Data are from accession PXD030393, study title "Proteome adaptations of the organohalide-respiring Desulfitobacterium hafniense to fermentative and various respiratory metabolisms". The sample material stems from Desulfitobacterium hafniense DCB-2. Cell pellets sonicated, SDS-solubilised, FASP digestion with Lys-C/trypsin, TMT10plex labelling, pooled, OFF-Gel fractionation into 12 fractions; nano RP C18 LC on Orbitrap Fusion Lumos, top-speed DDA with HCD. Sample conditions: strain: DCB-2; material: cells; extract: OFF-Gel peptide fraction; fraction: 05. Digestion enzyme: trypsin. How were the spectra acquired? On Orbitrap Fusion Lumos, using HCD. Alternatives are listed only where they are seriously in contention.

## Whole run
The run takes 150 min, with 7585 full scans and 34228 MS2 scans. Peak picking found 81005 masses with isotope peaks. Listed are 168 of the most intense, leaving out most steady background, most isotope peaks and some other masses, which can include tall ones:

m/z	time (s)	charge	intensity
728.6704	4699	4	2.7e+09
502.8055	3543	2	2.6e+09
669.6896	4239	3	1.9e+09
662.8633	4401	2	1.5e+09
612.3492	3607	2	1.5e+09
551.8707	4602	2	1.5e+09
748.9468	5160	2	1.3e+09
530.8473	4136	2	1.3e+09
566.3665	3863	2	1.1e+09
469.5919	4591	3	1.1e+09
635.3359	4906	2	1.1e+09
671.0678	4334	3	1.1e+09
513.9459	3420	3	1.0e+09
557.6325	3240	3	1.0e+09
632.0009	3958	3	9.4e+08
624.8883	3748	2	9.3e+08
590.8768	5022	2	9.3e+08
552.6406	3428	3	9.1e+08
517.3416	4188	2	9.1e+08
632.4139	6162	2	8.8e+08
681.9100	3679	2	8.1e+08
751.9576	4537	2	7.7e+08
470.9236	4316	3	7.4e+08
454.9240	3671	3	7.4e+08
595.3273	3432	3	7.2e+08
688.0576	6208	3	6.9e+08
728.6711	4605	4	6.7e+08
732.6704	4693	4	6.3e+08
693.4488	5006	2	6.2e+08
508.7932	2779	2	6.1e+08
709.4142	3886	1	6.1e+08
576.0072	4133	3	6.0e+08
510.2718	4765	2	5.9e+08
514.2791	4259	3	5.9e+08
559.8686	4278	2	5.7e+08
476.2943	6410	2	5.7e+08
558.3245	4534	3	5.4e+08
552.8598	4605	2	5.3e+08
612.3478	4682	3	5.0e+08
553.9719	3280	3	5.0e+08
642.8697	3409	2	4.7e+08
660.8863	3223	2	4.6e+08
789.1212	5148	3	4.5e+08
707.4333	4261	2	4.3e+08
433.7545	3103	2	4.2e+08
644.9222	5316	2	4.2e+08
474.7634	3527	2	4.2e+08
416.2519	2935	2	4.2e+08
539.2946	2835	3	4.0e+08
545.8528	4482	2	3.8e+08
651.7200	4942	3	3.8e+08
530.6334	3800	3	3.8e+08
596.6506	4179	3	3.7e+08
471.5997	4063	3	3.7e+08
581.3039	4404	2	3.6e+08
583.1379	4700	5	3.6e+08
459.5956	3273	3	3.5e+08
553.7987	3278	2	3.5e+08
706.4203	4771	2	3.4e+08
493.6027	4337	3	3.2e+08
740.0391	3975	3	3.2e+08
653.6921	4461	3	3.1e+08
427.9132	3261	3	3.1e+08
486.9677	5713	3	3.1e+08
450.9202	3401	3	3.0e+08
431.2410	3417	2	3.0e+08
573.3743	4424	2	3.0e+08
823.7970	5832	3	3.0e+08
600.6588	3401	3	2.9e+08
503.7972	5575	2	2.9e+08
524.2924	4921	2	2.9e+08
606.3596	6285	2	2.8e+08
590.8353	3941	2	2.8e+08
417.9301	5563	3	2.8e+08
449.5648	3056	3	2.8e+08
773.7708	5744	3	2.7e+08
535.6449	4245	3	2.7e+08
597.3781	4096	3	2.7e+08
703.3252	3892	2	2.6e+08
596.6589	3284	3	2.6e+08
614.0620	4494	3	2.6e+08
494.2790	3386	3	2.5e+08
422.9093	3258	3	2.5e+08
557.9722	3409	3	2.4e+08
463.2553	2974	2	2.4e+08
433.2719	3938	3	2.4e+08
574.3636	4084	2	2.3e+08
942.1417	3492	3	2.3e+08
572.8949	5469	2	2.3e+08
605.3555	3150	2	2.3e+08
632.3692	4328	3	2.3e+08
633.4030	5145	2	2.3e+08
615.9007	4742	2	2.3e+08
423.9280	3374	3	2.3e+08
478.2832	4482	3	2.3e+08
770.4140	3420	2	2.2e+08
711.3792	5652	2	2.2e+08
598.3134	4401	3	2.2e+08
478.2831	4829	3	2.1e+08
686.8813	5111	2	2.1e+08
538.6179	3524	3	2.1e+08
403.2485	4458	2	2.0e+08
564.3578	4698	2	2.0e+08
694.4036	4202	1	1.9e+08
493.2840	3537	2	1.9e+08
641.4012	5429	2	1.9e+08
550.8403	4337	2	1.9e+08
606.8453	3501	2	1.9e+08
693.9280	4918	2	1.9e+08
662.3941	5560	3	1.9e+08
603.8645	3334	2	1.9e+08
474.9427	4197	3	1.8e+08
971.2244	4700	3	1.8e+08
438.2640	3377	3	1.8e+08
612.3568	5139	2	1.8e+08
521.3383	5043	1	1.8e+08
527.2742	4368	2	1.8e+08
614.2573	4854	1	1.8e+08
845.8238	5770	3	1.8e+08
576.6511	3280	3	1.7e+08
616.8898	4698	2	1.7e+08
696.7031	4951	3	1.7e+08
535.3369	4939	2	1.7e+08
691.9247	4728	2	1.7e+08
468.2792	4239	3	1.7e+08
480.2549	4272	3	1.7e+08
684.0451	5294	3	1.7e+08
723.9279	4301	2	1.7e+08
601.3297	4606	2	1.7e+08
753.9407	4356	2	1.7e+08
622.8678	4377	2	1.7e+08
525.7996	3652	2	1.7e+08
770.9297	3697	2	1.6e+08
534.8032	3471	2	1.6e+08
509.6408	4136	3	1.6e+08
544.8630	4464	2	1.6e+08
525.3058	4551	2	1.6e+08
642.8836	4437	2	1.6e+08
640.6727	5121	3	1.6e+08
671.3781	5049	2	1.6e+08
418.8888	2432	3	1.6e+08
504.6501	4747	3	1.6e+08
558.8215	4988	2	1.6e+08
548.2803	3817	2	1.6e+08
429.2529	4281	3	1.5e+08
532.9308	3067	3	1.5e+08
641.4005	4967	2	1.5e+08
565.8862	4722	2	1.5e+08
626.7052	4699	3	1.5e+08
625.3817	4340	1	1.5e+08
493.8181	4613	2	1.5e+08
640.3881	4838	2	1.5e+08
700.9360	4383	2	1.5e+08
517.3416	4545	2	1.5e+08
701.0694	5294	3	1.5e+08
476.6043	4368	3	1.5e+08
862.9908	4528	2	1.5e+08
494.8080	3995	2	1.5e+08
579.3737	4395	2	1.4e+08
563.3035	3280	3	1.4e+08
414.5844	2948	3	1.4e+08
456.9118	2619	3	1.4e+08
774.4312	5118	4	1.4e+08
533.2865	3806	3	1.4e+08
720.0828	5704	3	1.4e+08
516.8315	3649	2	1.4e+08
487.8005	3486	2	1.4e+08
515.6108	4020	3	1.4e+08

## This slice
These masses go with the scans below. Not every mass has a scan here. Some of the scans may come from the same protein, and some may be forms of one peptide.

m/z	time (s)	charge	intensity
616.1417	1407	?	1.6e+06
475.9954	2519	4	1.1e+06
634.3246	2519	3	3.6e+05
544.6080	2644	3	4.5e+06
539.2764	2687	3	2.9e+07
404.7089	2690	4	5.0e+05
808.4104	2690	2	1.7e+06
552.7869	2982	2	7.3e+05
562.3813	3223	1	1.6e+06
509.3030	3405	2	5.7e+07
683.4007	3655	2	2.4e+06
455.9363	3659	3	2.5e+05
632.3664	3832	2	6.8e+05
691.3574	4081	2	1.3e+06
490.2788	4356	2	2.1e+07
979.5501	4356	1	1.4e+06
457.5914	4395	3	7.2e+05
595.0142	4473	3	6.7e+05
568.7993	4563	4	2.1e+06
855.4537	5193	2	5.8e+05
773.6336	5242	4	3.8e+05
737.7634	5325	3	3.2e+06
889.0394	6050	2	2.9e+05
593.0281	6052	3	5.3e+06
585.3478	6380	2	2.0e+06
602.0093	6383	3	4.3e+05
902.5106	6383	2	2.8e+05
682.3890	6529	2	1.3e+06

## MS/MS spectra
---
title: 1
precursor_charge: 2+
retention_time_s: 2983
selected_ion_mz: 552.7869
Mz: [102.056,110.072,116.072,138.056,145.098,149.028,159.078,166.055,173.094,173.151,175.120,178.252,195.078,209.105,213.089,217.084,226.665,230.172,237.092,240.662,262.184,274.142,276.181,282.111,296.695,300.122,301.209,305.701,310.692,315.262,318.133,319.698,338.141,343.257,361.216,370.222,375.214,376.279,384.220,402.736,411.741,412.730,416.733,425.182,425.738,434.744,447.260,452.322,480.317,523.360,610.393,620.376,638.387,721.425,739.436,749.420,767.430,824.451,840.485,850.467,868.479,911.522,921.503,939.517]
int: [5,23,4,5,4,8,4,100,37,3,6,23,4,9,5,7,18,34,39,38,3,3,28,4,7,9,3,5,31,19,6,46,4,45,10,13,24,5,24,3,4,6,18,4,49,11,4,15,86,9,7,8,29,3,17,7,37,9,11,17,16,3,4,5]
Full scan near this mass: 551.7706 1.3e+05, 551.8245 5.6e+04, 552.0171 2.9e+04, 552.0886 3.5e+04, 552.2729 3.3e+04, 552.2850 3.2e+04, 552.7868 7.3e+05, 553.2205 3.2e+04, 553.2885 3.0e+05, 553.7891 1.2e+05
Matches: {"(tmt)-LHASETAM(ox)": "secure, 99%"}
Protein: Acyl-CoA dehydrogenase domain protein (Dhaf_2863, B8FXG7)
Ions assigned:
y1	166.055
y2	237.092
y3	338.141
b1	343.257
b2	480.317
b4	638.387
b4^2	319.698
b5	767.430
b5^2	384.220
b6	868.479
b6^2	434.744
b7	939.517
y2-CH4SO	173.094
y3-CH4SO	274.142
b4-H2O	620.376
b4-H2O^2	310.692
b5-H2O	749.420
b5-H2O^2	375.214
b6-H2O	850.467
b6-H2O^2	425.738
b7-H2O	921.503
a1	315.262
a2	452.322
a3	523.360
a4	610.393
a5	739.436
a6	840.485
a7	911.522
AS internal	159.078
HA internal	209.105
SE internal	217.084
SET-H2O internal	300.122
SET internal	318.133
HASE internal	425.182
imm E	102.056
imm H	110.072
cleaved tag	230.172

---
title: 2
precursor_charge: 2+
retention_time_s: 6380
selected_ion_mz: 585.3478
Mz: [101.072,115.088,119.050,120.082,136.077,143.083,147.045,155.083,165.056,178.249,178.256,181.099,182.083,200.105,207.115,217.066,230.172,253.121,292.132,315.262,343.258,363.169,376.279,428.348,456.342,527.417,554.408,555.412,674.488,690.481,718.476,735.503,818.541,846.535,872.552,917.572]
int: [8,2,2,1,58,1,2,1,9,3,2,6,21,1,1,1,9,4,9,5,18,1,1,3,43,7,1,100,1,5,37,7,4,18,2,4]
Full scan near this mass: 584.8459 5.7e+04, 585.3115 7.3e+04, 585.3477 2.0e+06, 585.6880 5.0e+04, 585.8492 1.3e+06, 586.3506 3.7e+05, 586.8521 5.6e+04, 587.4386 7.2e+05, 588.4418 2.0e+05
Matches: {"(tmt)-LLVYQAAY": "secure, 99%"}
Protein: Acyl-CoA dehydrogenase domain protein (Dhaf_2863, B8FXG7)
Ions assigned:
y1	182.083
y2	253.121
b1	343.258
b2	456.342
b3	555.412
b4	718.476
b5	846.535
b6	917.572
a1	315.262
a2	428.348
a3	527.417
a4	690.481
a5	818.541
AA-CO internal	115.088
AA internal	143.083
QA internal	200.105
YQ internal	292.132
YQA internal	363.169
imm Q	101.072
imm Y	136.077
cleaved tag	230.172

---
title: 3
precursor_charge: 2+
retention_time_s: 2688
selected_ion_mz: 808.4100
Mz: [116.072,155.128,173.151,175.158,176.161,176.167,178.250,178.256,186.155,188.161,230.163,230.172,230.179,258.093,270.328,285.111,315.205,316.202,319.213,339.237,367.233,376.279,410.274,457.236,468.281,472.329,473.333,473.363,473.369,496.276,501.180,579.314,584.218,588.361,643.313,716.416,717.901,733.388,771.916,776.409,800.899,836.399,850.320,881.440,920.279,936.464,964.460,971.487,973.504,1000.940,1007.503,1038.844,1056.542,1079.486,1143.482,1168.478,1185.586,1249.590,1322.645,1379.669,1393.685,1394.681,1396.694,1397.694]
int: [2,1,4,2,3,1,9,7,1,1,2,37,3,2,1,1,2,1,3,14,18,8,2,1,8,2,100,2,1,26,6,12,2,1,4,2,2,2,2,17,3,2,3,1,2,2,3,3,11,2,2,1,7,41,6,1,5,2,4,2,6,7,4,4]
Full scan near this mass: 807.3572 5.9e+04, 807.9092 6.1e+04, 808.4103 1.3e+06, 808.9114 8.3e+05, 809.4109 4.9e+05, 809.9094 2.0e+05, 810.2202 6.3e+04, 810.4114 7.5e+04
Matches: {"(tmt)-HEM(ox)PC(cam)QDPK(tmt)": "secure, 99%"}
Protein: Glutamate synthase (NADPH), homotetrameric (Dhaf_3501, B8FQ58)
Ions assigned:
y1	376.279
y2	473.333
y3	588.361
y4	716.416
y6	973.504
y8	1249.590
b1	367.233
b2	496.276
b3	643.313
b7	1143.482
y7-CH4SO	1056.542
y8-CH4SO	1185.586
b3-CH4SO	579.314
b5-CH4SO	836.399
b6-CH4SO	964.460
b7-CH4SO	1079.486
a1	339.237
a2	468.281
precursor-CH4SO^2	776.409
PC(cam) internal	258.093
PC(cam)QD internal	501.180
cleaved tag	230.172

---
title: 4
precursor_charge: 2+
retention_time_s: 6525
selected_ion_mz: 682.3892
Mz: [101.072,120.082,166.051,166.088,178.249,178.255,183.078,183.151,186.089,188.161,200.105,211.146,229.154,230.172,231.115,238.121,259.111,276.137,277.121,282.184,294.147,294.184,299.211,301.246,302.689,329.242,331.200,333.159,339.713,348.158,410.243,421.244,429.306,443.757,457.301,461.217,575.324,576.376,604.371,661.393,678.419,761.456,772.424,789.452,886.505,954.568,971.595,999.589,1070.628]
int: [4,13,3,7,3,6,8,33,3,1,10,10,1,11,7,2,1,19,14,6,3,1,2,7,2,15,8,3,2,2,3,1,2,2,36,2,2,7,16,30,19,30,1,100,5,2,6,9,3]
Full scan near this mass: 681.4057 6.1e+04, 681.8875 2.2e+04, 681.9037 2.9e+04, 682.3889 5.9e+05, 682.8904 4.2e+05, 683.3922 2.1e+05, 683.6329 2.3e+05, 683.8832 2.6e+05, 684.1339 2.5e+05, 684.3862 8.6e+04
Matches: {"(tmt)-VQFGQPIAQF": "secure, 99%"}
Protein: Acyl-CoA dehydrogenase domain protein (Dhaf_2863, B8FXG7)
Ions assigned:
y1	166.088
y2	294.147
y5	575.324
b1	329.242
b2	457.301
b3	604.371
b4	661.393
b5	789.452
b6	886.505
b7	999.589
b8	1070.628
y2-H2O	276.137
y2-NH3	277.121
y3-NH3	348.158
b5-NH3	772.424
a1	301.246
a2	429.306
a3	576.376
a5	761.456
a7	971.595
PI-CO internal	183.151
GQ internal	186.089
AQ internal	200.105
PI internal	211.146
PIA internal	282.184
QFG internal	333.159
QPIA internal	410.243
QFGQ internal	461.217
imm Q	101.072
imm F	120.082
cleaved tag	230.172

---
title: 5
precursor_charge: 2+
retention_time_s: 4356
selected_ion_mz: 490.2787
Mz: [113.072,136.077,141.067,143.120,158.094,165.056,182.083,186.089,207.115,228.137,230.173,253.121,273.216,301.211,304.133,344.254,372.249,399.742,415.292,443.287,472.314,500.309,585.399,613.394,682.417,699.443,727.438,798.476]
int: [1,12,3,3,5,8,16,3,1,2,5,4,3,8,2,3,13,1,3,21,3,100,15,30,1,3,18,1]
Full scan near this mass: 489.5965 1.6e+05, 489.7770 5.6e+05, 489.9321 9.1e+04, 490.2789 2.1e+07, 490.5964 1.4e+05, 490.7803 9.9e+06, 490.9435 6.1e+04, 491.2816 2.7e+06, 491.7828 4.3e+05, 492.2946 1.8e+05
Matches: {"(tmt)-AAAGINAY": "secure, 99%"}
Protein: Glutamate synthase (NADPH), homotetrameric (Dhaf_3501, B8FQ58)
Ions assigned:
y1	182.083
y2	253.121
b1	301.211
b2	372.249
b3	443.287
b4	500.309
b5	613.394
b6	727.438
b7	798.476
a1	273.216
a2	344.254
a3	415.292
a4	472.314
a5	585.399
a6	699.443
NA-CO internal	158.094
NA internal	186.089
IN internal	228.137
imm Y	136.077
cleaved tag	230.173

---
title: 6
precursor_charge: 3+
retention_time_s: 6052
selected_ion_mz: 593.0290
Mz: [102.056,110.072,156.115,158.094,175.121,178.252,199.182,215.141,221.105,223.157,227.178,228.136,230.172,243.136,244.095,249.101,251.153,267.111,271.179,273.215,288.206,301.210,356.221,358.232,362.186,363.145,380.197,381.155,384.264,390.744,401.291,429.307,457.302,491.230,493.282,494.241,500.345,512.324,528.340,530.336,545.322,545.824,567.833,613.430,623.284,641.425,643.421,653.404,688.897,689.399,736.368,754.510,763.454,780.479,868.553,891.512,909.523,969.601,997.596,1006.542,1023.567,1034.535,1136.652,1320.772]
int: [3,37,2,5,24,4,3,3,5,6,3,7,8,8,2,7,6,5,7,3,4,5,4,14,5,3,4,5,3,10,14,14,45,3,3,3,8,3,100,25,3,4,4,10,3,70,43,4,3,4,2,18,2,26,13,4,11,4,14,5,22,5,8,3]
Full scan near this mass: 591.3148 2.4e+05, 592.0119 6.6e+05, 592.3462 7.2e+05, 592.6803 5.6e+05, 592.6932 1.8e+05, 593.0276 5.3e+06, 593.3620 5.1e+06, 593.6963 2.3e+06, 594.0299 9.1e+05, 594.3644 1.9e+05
Matches: {"(tmt)-AGVALLNEHLELLR": "secure, 99%"}
Protein: Glutamate mutase epsilon subunit (glmE, Q24SG9)
Ions assigned:
y1	175.121
y2	288.206
y3	401.291
y4	530.336
y5	643.421
y6	780.479
y6^2	390.744
y7	909.523
y8	1023.567
y9	1136.652
y11	1320.772
b1	301.210
b2	358.232
b3	457.302
b4	528.340
b5	641.425
b6	754.510
b7	868.553
b8	997.596
b9^2	567.833
b11^2	688.897
y1-NH3	158.094
y2-NH3	271.179
y3-NH3	384.264
y4-H2O	512.324
y6-NH3	763.454
y7-H2O	891.512
y8-NH3	1006.542
a1	273.215
a3	429.307
a4	500.345
a5	613.430
a8	969.601
LL-CO internal	199.182
LE-CO internal	215.141
HL-CO internal	223.157
LL internal	227.178
LN internal	228.136
LE internal	243.136
NE internal	244.095
EH-H2O internal	249.101
HL internal	251.153
EH internal	267.111
LEL internal	356.221
EHL-H2O internal	362.186
NEH-H2O internal	363.145
EHL internal	380.197
NEH internal	381.155
HLEL internal	493.282
LNEH internal	494.241
imm E	102.056
imm H	110.072
cleaved tag	230.172
b11^2 iso1	689.399

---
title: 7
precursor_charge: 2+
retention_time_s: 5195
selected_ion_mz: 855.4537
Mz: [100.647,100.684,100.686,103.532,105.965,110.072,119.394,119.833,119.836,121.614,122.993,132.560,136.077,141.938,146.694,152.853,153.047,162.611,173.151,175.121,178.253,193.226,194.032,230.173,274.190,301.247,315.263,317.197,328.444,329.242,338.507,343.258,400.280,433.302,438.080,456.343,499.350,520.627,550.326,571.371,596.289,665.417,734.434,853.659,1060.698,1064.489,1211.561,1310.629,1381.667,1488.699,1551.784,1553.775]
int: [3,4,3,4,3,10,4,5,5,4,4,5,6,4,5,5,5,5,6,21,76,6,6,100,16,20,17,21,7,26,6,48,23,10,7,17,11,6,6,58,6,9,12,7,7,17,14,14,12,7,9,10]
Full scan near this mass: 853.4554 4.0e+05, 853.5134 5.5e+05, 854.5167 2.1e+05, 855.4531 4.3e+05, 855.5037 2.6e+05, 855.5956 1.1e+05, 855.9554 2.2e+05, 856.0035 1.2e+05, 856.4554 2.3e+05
Matches: {"(tmt)-VAVFGAGNVAM(diox)DAAR": "outside chance, 35%"}
Protein: Glutamate synthase (NADPH), homotetrameric (Dhaf_3501, B8FQ58), if the peptide is right
Ions assigned:
y1	175.121
y3	317.197
y11	1064.489
y12	1211.561
y13	1310.629
y14	1381.667
b1	329.242
b2	400.280
b3	499.350
a1	301.247
cleaved tag	230.173

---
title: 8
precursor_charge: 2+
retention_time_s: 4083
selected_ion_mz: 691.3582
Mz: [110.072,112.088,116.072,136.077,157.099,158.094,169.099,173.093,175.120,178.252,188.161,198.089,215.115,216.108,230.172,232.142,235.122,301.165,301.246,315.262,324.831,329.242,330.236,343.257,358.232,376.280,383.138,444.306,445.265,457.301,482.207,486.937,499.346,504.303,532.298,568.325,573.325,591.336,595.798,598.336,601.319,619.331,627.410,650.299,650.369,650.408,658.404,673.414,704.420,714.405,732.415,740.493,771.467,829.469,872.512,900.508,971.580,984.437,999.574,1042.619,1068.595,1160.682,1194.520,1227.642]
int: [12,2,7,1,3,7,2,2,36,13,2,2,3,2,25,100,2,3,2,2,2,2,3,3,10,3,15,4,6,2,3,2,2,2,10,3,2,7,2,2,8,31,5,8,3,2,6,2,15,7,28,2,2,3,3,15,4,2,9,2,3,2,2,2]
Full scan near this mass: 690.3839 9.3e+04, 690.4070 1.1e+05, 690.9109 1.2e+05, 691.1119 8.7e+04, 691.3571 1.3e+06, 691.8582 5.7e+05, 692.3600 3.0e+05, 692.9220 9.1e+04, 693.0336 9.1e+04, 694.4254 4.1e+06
Matches: {"(tmt)-QSSSLPAVC(triox)GR": "probable, 90%"}
Protein: Glutamate synthase (NADPH), homotetrameric (Dhaf_3501, B8FQ58)
Ions assigned:
y1	175.120
y2	232.142
y3	383.138
y4	482.207
y6	650.299
b1	358.232
b2	445.265
b3	532.298
b4	619.331
b5	732.415
b6	829.469
b7	900.508
b8	999.574
y1-NH3	158.094
y2-NH3	215.115
b4-H2O	601.319
b5-H2O	714.405
a1	330.236
a3	504.303
a4	591.336
a5	704.420
a7	872.512
a8	971.580
PA internal	169.099
imm R-NH3	112.088
cleaved tag	230.172

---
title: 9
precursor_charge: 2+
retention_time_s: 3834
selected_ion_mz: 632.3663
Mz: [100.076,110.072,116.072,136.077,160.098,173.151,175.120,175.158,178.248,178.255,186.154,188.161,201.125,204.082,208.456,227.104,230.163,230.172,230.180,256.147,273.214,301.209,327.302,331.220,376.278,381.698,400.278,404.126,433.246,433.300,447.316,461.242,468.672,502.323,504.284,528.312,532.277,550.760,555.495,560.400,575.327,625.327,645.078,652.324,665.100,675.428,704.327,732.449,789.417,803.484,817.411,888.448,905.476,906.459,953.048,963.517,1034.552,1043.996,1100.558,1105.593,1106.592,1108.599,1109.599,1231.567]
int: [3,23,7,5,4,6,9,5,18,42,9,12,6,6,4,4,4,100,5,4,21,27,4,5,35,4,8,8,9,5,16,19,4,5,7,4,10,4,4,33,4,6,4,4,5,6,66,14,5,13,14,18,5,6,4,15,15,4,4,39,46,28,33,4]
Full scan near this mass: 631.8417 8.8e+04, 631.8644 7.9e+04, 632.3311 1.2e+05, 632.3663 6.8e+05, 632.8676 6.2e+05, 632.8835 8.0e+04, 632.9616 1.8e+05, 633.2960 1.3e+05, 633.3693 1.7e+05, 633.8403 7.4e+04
Matches: {"(tmt)-AC(cam)AGDLAK(tmt)": "secure, 99%"}
Protein: Glutamate synthase (NADPH), homotetrameric (Dhaf_3501, B8FQ58)
Ions assigned:
y1	376.278
y2	447.316
y3	560.400
y4	675.428
y5	732.449
y6	803.484
y7	963.517
b1	301.209
b2	461.242
b3	532.277
b5	704.327
b6	817.411
b7	888.448
a1	273.214
a2	433.246
a3	504.284
a6	789.417
C(cam)AGD internal	404.126
cleaved tag	230.172

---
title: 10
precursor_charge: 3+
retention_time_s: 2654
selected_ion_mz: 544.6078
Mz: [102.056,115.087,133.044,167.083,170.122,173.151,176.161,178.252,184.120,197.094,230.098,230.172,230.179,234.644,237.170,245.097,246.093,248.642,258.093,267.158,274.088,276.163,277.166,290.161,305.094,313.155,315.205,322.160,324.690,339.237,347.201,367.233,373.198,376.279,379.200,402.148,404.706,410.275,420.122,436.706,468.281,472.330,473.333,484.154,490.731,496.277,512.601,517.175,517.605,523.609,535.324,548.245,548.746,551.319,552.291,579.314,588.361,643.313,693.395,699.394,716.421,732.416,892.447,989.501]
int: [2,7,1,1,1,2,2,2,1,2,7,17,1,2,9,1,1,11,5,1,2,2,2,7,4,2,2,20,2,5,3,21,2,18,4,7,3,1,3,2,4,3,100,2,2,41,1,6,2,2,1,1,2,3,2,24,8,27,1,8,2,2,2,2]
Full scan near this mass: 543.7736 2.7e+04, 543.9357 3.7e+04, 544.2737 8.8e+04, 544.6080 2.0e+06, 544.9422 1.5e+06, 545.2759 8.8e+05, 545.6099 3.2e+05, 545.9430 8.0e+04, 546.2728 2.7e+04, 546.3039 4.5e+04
Compared with scan 3, this peptide measures about 16.00 Da heavier. Shared peaks include that scan's b1, b2, b3, y1, y2, y3 and y4. Shifted by that mass: that scan's y6 to 989.501.
Matches: {"(tmt)-HEM(ox)P(ox)C(cam)QDPK(tmt)": "favoured, 75%"}
Protein: Glutamate synthase (NADPH), homotetrameric (Dhaf_3501, B8FQ58), if the peptide is right
Ions assigned:
y1	376.279
y2	473.333
y2^2	237.170
y3	588.361
y4	716.421
y6	989.501
b1	367.233
b1^2	184.120
b2	496.277
b2^2	248.642
b3	643.313
b3^2	322.160
y4-NH3	699.394
b3-CH4SO	579.314
b3-H2O^2	313.155
a1	339.237
a2	468.281
P(ox)C(cam)-CO internal	246.093
P(ox)C(cam) internal	274.088
P(ox)C(cam)Q internal	402.148
P(ox)C(cam)QD internal	517.175
imm E	102.056
imm C(cam)	133.044
cleaved tag	230.172

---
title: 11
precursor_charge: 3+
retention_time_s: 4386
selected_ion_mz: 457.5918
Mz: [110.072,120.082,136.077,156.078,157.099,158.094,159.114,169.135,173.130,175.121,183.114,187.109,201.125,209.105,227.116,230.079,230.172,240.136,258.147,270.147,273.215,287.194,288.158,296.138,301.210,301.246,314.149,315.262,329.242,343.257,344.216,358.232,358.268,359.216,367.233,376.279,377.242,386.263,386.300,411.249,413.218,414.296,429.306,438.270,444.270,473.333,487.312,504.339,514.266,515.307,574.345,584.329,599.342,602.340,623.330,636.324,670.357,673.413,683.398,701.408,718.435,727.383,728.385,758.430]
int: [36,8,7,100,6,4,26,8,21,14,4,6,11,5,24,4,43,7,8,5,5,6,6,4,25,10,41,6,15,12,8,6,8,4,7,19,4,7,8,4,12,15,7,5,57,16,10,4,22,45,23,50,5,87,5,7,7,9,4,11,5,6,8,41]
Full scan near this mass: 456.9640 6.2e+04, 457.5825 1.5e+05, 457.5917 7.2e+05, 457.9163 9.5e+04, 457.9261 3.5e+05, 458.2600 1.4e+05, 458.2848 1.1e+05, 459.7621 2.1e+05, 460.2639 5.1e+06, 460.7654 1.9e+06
Matches: {"(tmt)-VDASVGVTVSAH": "secure, 99%"}
Protein: Acyl-CoA dehydrogenase domain protein (Dhaf_2863, B8FXG7)
Ions assigned:
y1	156.078
y2	227.116
y3	314.149
y4	413.218
y5	514.266
y7	670.357
b1	329.242
b2	444.270
b3	515.307
b4	602.340
b5	701.408
b6	758.430
y2-H2O	209.105
y3-H2O	296.138
b4-H2O	584.329
b5-H2O	683.398
a1	301.246
a3	487.312
a4	574.345
a5	673.413
VG internal	157.099
SV-CO internal	159.114
VT-CO internal	173.130
VT-H2O internal	183.114
SV internal	187.109
VT internal	201.125
ASV-H2O internal	240.136
ASV internal	258.147
TVS-H2O internal	270.147
TVS internal	288.158
imm H	110.072
cleaved tag	230.172

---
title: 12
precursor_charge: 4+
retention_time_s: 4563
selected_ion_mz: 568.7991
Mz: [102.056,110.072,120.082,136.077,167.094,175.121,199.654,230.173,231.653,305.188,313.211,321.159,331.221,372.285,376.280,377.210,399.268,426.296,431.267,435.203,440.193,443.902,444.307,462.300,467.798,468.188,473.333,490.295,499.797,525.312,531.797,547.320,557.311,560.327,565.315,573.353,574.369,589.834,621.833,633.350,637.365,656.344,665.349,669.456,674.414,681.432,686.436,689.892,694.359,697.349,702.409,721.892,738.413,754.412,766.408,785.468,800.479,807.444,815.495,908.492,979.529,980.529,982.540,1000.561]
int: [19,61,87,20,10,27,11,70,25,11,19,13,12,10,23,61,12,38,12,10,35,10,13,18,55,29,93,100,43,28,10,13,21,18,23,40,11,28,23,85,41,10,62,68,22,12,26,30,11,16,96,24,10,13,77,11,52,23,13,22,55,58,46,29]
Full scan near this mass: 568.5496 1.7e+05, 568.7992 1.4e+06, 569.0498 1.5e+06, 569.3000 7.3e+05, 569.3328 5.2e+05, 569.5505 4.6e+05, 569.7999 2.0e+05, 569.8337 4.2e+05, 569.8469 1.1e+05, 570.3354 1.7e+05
Matches: {"(tmt)-M(ox)IFELSEDHVM(diox)MRK(tmt)": "uncertain, 50%", "(tmt)-M(ox)IFELSEDHVMM(diox)RK(tmt)": "uncertain, 40%"}
Localization is not certain.
Protein: Acyl-CoA dehydrogenase domain protein (Dhaf_2863, B8FXG7)
Ions assigned (top candidate):
y1	376.280
y6^2	531.797
y9^2	697.349
b1	377.210
b2	490.295
b3	637.365
b4	766.408
y5-NH3	908.492
b2-CH4SO	426.296
b4-CH4SO	702.409
b5-CH4SO	815.495
a2	462.300
a4	738.413
imm E	102.056
imm H	110.072
imm F	120.082
cleaved tag	230.173

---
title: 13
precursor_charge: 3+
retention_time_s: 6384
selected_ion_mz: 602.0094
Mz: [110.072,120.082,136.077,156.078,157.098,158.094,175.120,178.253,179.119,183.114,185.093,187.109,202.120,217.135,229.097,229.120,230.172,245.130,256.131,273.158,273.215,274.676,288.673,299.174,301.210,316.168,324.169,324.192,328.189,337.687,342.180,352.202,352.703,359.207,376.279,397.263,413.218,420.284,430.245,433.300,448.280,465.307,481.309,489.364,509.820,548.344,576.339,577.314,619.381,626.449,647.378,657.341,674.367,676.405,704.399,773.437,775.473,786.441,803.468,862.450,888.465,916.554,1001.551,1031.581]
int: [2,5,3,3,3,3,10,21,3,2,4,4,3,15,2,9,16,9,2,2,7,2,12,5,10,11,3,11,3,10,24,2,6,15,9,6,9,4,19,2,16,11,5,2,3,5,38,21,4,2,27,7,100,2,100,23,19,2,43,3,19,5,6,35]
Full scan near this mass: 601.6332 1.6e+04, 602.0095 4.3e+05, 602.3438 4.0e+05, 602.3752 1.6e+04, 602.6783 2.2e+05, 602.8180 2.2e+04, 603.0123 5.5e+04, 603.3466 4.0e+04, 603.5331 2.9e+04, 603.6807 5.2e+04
Matches: {"(tmt)-AFQAGVIDVPFAPSR": "secure, 99%"}
Protein: Glutamate mutase epsilon subunit (glmE, Q24SG9)
Ions assigned:
y1	175.120
y3	359.207
y4	430.245
y5	577.314
y6	674.367
y6^2	337.687
y7	773.437
y8	888.465
y9	1001.551
b1	301.210
b2	448.280
b3	576.339
b4	647.378
b5	704.399
b6	803.468
b7	916.554
b8	1031.581
y1-NH3	158.094
y2-NH3	245.130
y3-NH3	342.180
y4-NH3	413.218
y6-NH3	657.341
b6-NH3	786.441
a1	273.215
a2	420.284
a3	548.344
a4	619.381
a5	676.405
a6	775.473
GV internal	157.098
PS internal	185.093
ID internal	229.120
APS internal	256.131
PFA internal	316.168
VID internal	328.189
imm F	120.082
cleaved tag	230.172

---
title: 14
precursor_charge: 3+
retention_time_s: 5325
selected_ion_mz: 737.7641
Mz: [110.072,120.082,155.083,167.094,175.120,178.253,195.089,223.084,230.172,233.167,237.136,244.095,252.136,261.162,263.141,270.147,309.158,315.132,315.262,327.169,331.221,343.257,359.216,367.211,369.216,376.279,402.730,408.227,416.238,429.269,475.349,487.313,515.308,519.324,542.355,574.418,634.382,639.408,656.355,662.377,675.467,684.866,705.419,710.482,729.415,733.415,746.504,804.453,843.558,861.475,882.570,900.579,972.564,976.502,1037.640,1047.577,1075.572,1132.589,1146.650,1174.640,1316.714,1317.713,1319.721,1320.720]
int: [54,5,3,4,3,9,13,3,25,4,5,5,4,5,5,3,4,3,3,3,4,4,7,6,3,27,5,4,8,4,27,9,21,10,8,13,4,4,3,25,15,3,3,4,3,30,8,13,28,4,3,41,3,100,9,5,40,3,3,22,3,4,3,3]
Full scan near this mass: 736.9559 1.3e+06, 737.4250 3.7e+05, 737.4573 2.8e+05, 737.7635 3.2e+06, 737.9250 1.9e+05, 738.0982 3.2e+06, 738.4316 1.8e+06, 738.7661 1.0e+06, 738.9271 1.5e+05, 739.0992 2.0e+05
Matches: {"(tmt)-EGVFAAGDVVHGPATVVK(tmt)": "secure, 99%"}
Protein: a variant or close relative of Glutamate synthase (NADPH), homotetrameric (Dhaf_3501, B8FQ58)
Ions assigned:
y1	376.279
y2	475.349
y3	574.418
y4	675.467
y5	746.504
y6	843.558
y7	900.579
y8	1037.640
y8^2	519.324
b1	359.216
b2	416.238
b3	515.308
b4	662.377
b5	733.415
b6	804.453
b7	861.475
b8	976.502
b9	1075.572
b10	1174.640
b11^2	656.355
b12^2	684.866
y7-H2O	882.570
a1	331.221
a3	487.313
a4	634.382
a5	705.419
a9	1047.577
a10	1146.650
GP internal	155.083
HG-CO internal	167.094
HG internal	195.089
VH internal	237.136
AGD internal	244.095
PAT-H2O internal	252.136
PAT internal	270.147
AAGD internal	315.132
GPAT internal	327.169
PATV internal	369.216
imm H	110.072
imm F	120.082
cleaved tag	230.172

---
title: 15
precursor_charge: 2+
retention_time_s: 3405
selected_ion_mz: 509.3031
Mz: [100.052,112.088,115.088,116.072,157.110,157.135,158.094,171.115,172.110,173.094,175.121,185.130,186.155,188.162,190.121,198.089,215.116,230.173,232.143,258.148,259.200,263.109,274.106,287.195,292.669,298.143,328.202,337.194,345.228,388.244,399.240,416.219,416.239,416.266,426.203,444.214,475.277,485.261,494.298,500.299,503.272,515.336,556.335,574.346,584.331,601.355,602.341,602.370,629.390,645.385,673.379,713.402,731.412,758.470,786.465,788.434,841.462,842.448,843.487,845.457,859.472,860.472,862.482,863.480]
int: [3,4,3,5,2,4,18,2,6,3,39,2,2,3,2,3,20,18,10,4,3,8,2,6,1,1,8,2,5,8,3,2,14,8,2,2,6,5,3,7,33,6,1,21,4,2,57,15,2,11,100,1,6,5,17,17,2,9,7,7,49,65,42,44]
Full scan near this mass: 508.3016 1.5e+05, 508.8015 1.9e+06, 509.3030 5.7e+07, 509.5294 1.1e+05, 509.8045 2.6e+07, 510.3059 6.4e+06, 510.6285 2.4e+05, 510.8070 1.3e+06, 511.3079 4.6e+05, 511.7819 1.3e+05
Matches: {"(tmt)-GESVAIGR": "secure, 99%"}
Protein: Glutamate synthase (NADPH), homotetrameric (Dhaf_3501, B8FQ58)
Ions assigned:
y1	175.121
y2	232.143
y3	345.228
y4	416.266
y5	515.336
y6	602.370
y7	731.412
b1	287.195
b2	416.239
b3	503.272
b4	602.341
b5	673.379
b6	786.465
b7	843.487
y1-H2O	157.110
y1-NH3	158.094
y2-NH3	215.116
y3-NH3	328.202
y4-NH3	399.240
y7-H2O	713.402
b3-H2O	485.261
b4-H2O	584.331
a1	259.200
a2	388.244
a3	475.277
a4	574.346
a5	645.385
a6	758.470
precursor-H2O^2	500.299
AI-CO internal	157.135
VA internal	171.115
AI internal	185.130
SVA internal	258.148
imm R-NH3	112.088
cleaved tag	230.173

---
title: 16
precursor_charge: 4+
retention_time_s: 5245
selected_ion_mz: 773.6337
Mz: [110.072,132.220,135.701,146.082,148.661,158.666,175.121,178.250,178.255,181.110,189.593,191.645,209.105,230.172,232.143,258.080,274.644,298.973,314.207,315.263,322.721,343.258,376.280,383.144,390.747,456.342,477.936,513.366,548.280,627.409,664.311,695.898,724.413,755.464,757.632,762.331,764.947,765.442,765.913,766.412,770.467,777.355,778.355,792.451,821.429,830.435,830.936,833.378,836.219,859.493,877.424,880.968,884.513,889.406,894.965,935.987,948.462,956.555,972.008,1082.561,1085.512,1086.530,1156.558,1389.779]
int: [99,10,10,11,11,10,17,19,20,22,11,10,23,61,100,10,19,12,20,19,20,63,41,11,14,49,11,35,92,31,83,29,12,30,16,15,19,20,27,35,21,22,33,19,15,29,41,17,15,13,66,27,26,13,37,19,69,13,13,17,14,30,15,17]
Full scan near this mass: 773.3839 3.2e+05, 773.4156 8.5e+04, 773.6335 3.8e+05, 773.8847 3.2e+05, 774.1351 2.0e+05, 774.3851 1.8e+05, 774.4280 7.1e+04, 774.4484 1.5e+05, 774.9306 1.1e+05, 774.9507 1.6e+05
Matches: no reliable match

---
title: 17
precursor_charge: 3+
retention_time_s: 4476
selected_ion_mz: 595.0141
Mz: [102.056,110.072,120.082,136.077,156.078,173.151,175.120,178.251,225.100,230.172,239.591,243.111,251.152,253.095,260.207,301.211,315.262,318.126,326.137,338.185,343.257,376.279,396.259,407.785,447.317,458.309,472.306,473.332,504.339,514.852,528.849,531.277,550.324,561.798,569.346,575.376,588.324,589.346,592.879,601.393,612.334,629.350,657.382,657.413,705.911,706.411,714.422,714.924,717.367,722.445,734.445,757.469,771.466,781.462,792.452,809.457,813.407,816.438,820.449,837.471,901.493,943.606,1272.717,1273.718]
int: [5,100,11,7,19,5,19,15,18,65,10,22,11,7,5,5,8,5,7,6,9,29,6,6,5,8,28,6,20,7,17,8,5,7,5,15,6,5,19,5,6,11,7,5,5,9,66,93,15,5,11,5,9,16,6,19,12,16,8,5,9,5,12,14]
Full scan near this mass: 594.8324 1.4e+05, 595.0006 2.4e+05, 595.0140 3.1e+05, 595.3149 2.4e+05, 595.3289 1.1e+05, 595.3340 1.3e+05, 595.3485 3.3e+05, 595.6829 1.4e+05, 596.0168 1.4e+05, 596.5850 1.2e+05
Matches: {"(tmt)-VK(tmt)QEIQQDLHS": "secure, 99%"}
Protein: Uncharacterized protein (Dhaf_0856, B8FX33)
Ions assigned:
y2	243.111
b3^2	407.785
b4	943.606
b4^2	472.306
b5^2	528.849
b6^2	592.879
b8^2	714.422
y2-H2O	225.100
y3-H2O	338.185
b8-NH3^2	705.911
imm E	102.056
imm H	110.072
cleaved tag	230.172
b8-NH3^2 iso1	706.411
b8^2 iso1	714.924

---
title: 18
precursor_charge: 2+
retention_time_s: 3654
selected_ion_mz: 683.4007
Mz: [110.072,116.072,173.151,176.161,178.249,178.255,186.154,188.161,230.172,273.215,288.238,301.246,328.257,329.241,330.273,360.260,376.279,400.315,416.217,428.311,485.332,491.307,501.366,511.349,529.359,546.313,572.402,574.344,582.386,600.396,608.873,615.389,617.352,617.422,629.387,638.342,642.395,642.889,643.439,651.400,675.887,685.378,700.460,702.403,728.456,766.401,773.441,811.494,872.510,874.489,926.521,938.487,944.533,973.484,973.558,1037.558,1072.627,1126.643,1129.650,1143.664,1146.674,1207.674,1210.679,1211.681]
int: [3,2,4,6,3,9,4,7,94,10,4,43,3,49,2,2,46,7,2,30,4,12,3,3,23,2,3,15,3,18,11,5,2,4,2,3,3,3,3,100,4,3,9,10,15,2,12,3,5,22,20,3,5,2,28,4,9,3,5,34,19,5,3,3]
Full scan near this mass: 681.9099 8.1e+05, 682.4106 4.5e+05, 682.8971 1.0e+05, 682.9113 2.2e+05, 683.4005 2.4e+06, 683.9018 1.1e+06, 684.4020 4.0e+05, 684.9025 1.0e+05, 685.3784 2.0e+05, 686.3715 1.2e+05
Matches: {"(tmt)-VVTAQM(ox)DK(tmt)": "secure, 99%"}
Protein: Acyl-CoA dehydrogenase domain protein (Dhaf_2863, B8FXG7)
Ions assigned:
y1	376.279
y2	491.307
y3	638.342
y4	766.401
y6	938.487
y7	1037.558
b1	329.241
b2	428.311
b3	529.359
b4	600.396
b5	728.456
y3-CH4SO	574.344
y4-CH4SO	702.403
y5-CH4SO	773.441
y6-CH4SO	874.489
y7-CH4SO	973.558
b3-H2O	511.349
b4-H2O	582.386
b6-CH4SO	811.494
b7-CH4SO	926.521
a1	301.246
a2	400.315
a3	501.366
a4	572.402
a5	700.460
precursor-CH4SO^2	651.400
cleaved tag	230.172

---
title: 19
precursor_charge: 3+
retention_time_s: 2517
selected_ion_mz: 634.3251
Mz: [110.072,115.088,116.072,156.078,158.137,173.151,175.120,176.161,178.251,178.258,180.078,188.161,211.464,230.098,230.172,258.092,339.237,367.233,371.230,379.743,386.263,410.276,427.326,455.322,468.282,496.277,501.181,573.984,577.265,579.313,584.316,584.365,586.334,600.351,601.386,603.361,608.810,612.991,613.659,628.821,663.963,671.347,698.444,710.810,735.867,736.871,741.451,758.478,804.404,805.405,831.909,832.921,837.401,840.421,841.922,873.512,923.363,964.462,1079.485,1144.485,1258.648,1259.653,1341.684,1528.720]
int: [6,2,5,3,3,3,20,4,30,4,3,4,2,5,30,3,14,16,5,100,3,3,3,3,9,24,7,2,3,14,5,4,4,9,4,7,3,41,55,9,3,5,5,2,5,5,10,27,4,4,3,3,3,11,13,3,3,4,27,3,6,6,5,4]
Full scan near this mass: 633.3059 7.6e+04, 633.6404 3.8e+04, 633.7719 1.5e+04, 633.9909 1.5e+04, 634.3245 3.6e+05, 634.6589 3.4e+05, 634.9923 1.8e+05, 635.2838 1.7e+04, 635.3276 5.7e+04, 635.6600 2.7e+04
Compared with scan 3, this peptide measures about 285.15 Da heavier. Recurring here: scan 3's b1 and b2. Shifted by that mass: that scan's y2 to 758.478 (y4 here), y3 to 873.512 (y5 here), y6 to 1258.648 (y8 here).
Matches: {"(tmt)-HEM(ox)PC(cam)QDPK(tmt)ER": "secure, 99%"}
Protein: Glutamate synthase (NADPH), homotetrameric (Dhaf_3501, B8FQ58)
Ions assigned:
y1	175.120
y4	758.478
y4^2	379.743
y5	873.512
y8	1258.648
b1	367.233
b2	496.277
y4-NH3	741.451
y4-NH3^2	371.230
y9-CH4SO	1341.684
b3-CH4SO	579.313
b6-CH4SO	964.462
b7-CH4SO	1079.485
a1	339.237
a2	468.282
precursor-CH4SO^3	612.991
PC(cam)QD internal	501.181
PK(tmt)E internal	584.365
imm H	110.072
cleaved tag	230.172
y8 iso1	1259.653

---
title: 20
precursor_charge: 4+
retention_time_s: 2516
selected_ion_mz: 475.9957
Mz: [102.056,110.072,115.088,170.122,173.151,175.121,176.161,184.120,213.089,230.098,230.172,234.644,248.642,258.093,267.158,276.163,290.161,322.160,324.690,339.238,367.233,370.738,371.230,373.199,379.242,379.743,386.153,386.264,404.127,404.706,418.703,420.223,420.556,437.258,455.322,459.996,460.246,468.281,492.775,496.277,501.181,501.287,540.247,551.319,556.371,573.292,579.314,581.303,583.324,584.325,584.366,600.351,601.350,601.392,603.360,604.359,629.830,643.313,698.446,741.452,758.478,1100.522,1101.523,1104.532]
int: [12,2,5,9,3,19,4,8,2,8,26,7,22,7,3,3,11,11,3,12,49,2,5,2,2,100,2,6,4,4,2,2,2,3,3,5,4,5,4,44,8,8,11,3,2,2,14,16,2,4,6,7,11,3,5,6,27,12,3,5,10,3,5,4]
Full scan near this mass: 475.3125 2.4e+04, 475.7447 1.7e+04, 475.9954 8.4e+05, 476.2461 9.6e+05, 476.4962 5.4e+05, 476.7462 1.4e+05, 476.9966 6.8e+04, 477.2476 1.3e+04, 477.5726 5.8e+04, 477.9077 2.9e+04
The same neutral mass as scan 19, in a different charge state and at about the same time. Recurring here: scan 19's b1, b2, y1, y4 and y4^2.
Matches: {"(tmt)-HEM(ox)PC(cam)QDPK(tmt)ER": "secure, 99%"}
Protein: Glutamate synthase (NADPH), homotetrameric (Dhaf_3501, B8FQ58)
Ions assigned:
y1	175.121
y4	758.478
y4^2	379.743
y5^2	437.258
y6^2	501.287
y7^2	581.303
y8^2	629.830
y8^3	420.223
b1	367.233
b1^2	184.120
b2	496.277
b2^2	248.642
b3	643.313
b3^2	322.160
y4-NH3	741.452
y4-H2O^2	370.738
y4-NH3^2	371.230
y6-NH3^2	492.775
b3-CH4SO	579.314
a1	339.238
a2	468.281
precursor-CH4SO^4	459.996
DP internal	213.089
PC(cam)-CO internal	230.098
PC(cam) internal	258.093
PC(cam)Q internal	386.153
C(cam)QD internal	404.127
PK(tmt) internal	455.322
PC(cam)QD internal	501.181
PK(tmt)E internal	584.366
imm E	102.056
imm H	110.072
cleaved tag	230.172
y8^3 iso1	420.556
precursor-CH4SO^4 iso1	460.246

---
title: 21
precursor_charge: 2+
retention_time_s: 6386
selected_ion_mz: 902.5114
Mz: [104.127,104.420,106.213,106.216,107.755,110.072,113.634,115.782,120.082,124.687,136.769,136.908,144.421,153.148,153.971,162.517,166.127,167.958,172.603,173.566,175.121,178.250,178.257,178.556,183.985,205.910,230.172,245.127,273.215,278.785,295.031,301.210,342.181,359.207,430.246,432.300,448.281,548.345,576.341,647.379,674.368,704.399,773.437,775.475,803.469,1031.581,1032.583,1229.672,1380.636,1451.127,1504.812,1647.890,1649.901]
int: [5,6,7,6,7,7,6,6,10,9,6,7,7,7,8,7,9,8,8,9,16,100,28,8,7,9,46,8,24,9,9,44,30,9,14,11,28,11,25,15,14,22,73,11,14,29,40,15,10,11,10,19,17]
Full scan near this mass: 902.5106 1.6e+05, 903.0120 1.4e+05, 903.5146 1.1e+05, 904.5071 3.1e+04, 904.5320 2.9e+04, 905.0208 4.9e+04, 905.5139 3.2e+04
The same neutral mass as scan 13, at another charge and at about the same time. Shared peaks include that scan's b5, b6, b8, y1, y3, y4, y6 and y7.
Matches: {"(tmt)-AFQAGVIDVPFAPSR": "secure, 99%"}
Protein: Glutamate mutase epsilon subunit (glmE, Q24SG9)
Ions assigned:
y1	175.121
y3	359.207
y4	430.246
y6	674.368
y7	773.437
b1	301.210
b2	448.281
b3	576.341
b4	647.379
b5	704.399
b6	803.469
b8	1031.581
y2-NH3	245.127
y3-NH3	342.181
a1	273.215
a3	548.345
a6	775.475
imm F	120.082
cleaved tag	230.172

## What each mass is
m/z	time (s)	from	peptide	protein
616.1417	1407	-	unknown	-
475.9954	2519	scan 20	(tmt)-HEM(ox)PC(cam)QDPK(tmt)ER	Glutamate synthase (NADPH), homotetrameric (B8FQ58)
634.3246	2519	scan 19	(tmt)-HEM(ox)PC(cam)QDPK(tmt)ER	Glutamate synthase (NADPH), homotetrameric (B8FQ58)
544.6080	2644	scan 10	(tmt)-HEM(ox)P(ox)C(cam)QDPK(tmt) (uncertain)	Glutamate synthase (NADPH), homotetrameric (B8FQ58), if the peptide is right
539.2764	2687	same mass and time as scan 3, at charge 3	(tmt)-HEM(ox)PC(cam)QDPK(tmt)	Glutamate synthase (NADPH), homotetrameric (B8FQ58)
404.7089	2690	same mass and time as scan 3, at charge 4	(tmt)-HEM(ox)PC(cam)QDPK(tmt)	Glutamate synthase (NADPH), homotetrameric (B8FQ58)
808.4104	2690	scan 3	(tmt)-HEM(ox)PC(cam)QDPK(tmt)	Glutamate synthase (NADPH), homotetrameric (B8FQ58)
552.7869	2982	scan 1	(tmt)-LHASETAM(ox)	Acyl-CoA dehydrogenase domain protein (B8FXG7)
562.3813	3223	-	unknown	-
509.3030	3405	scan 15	(tmt)-GESVAIGR	Glutamate synthase (NADPH), homotetrameric (B8FQ58)
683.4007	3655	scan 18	(tmt)-VVTAQM(ox)DK(tmt)	Acyl-CoA dehydrogenase domain protein (B8FXG7)
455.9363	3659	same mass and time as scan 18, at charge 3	(tmt)-VVTAQM(ox)DK(tmt)	Acyl-CoA dehydrogenase domain protein (B8FXG7)
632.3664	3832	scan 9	(tmt)-AC(cam)AGDLAK(tmt)	Glutamate synthase (NADPH), homotetrameric (B8FQ58)
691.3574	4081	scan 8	(tmt)-QSSSLPAVC(triox)GR	Glutamate synthase (NADPH), homotetrameric (B8FQ58)
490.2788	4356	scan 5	(tmt)-AAAGINAY	Glutamate synthase (NADPH), homotetrameric (B8FQ58)
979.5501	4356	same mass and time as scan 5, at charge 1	(tmt)-AAAGINAY	Glutamate synthase (NADPH), homotetrameric (B8FQ58)
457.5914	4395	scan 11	(tmt)-VDASVGVTVSAH	Acyl-CoA dehydrogenase domain protein (B8FXG7)
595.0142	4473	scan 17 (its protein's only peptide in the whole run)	(tmt)-VK(tmt)QEIQQDLHS	Uncharacterized protein (B8FX33) (rests on one peptide)
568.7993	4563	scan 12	(tmt)-M(ox)IFELSEDHVM(diox)MRK(tmt) (site uncertain)	Acyl-CoA dehydrogenase domain protein (B8FXG7)
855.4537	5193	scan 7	(tmt)-VAVFGAGNVAM(diox)DAAR (only a guess)	Glutamate synthase (NADPH), homotetrameric (B8FQ58), if the peptide is right
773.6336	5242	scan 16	unknown	-
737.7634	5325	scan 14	(tmt)-EGVFAAGDVVHGPATVVK(tmt)	a variant or close relative of Glutamate synthase (NADPH), homotetrameric (B8FQ58)
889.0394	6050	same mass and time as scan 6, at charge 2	(tmt)-AGVALLNEHLELLR	glmE
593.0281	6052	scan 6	(tmt)-AGVALLNEHLELLR	glmE
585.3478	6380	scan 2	(tmt)-LLVYQAAY	Acyl-CoA dehydrogenase domain protein (B8FXG7)
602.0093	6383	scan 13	(tmt)-AFQAGVIDVPFAPSR	glmE
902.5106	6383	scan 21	(tmt)-AFQAGVIDVPFAPSR	glmE
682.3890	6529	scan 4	(tmt)-VQFGQPIAQF	Acyl-CoA dehydrogenase domain protein (B8FXG7)

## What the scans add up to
- Scans 1, 2, 4, 11, 12 and 18: 6 peptides of Acyl-CoA dehydrogenase domain protein (Dhaf_2863, B8FXG7). These scans cover residues 1-14, 79-90, 167-174, 269-278, 297-304 and 321-328 of its 380 residues.
- Scans 3, 5, 8, 9, 14, 15, 19 and 20: 7 peptides of Glutamate synthase (NADPH), homotetrameric (Dhaf_3501, B8FQ58) or of its close relatives. Scans 7 and 10 may belong here too.
- Scans 6, 13 and 21: 2 peptides of Glutamate mutase epsilon subunit (glmE, Q24SG9). These scans cover residues 67-80 and 398-412 of its 484 residues.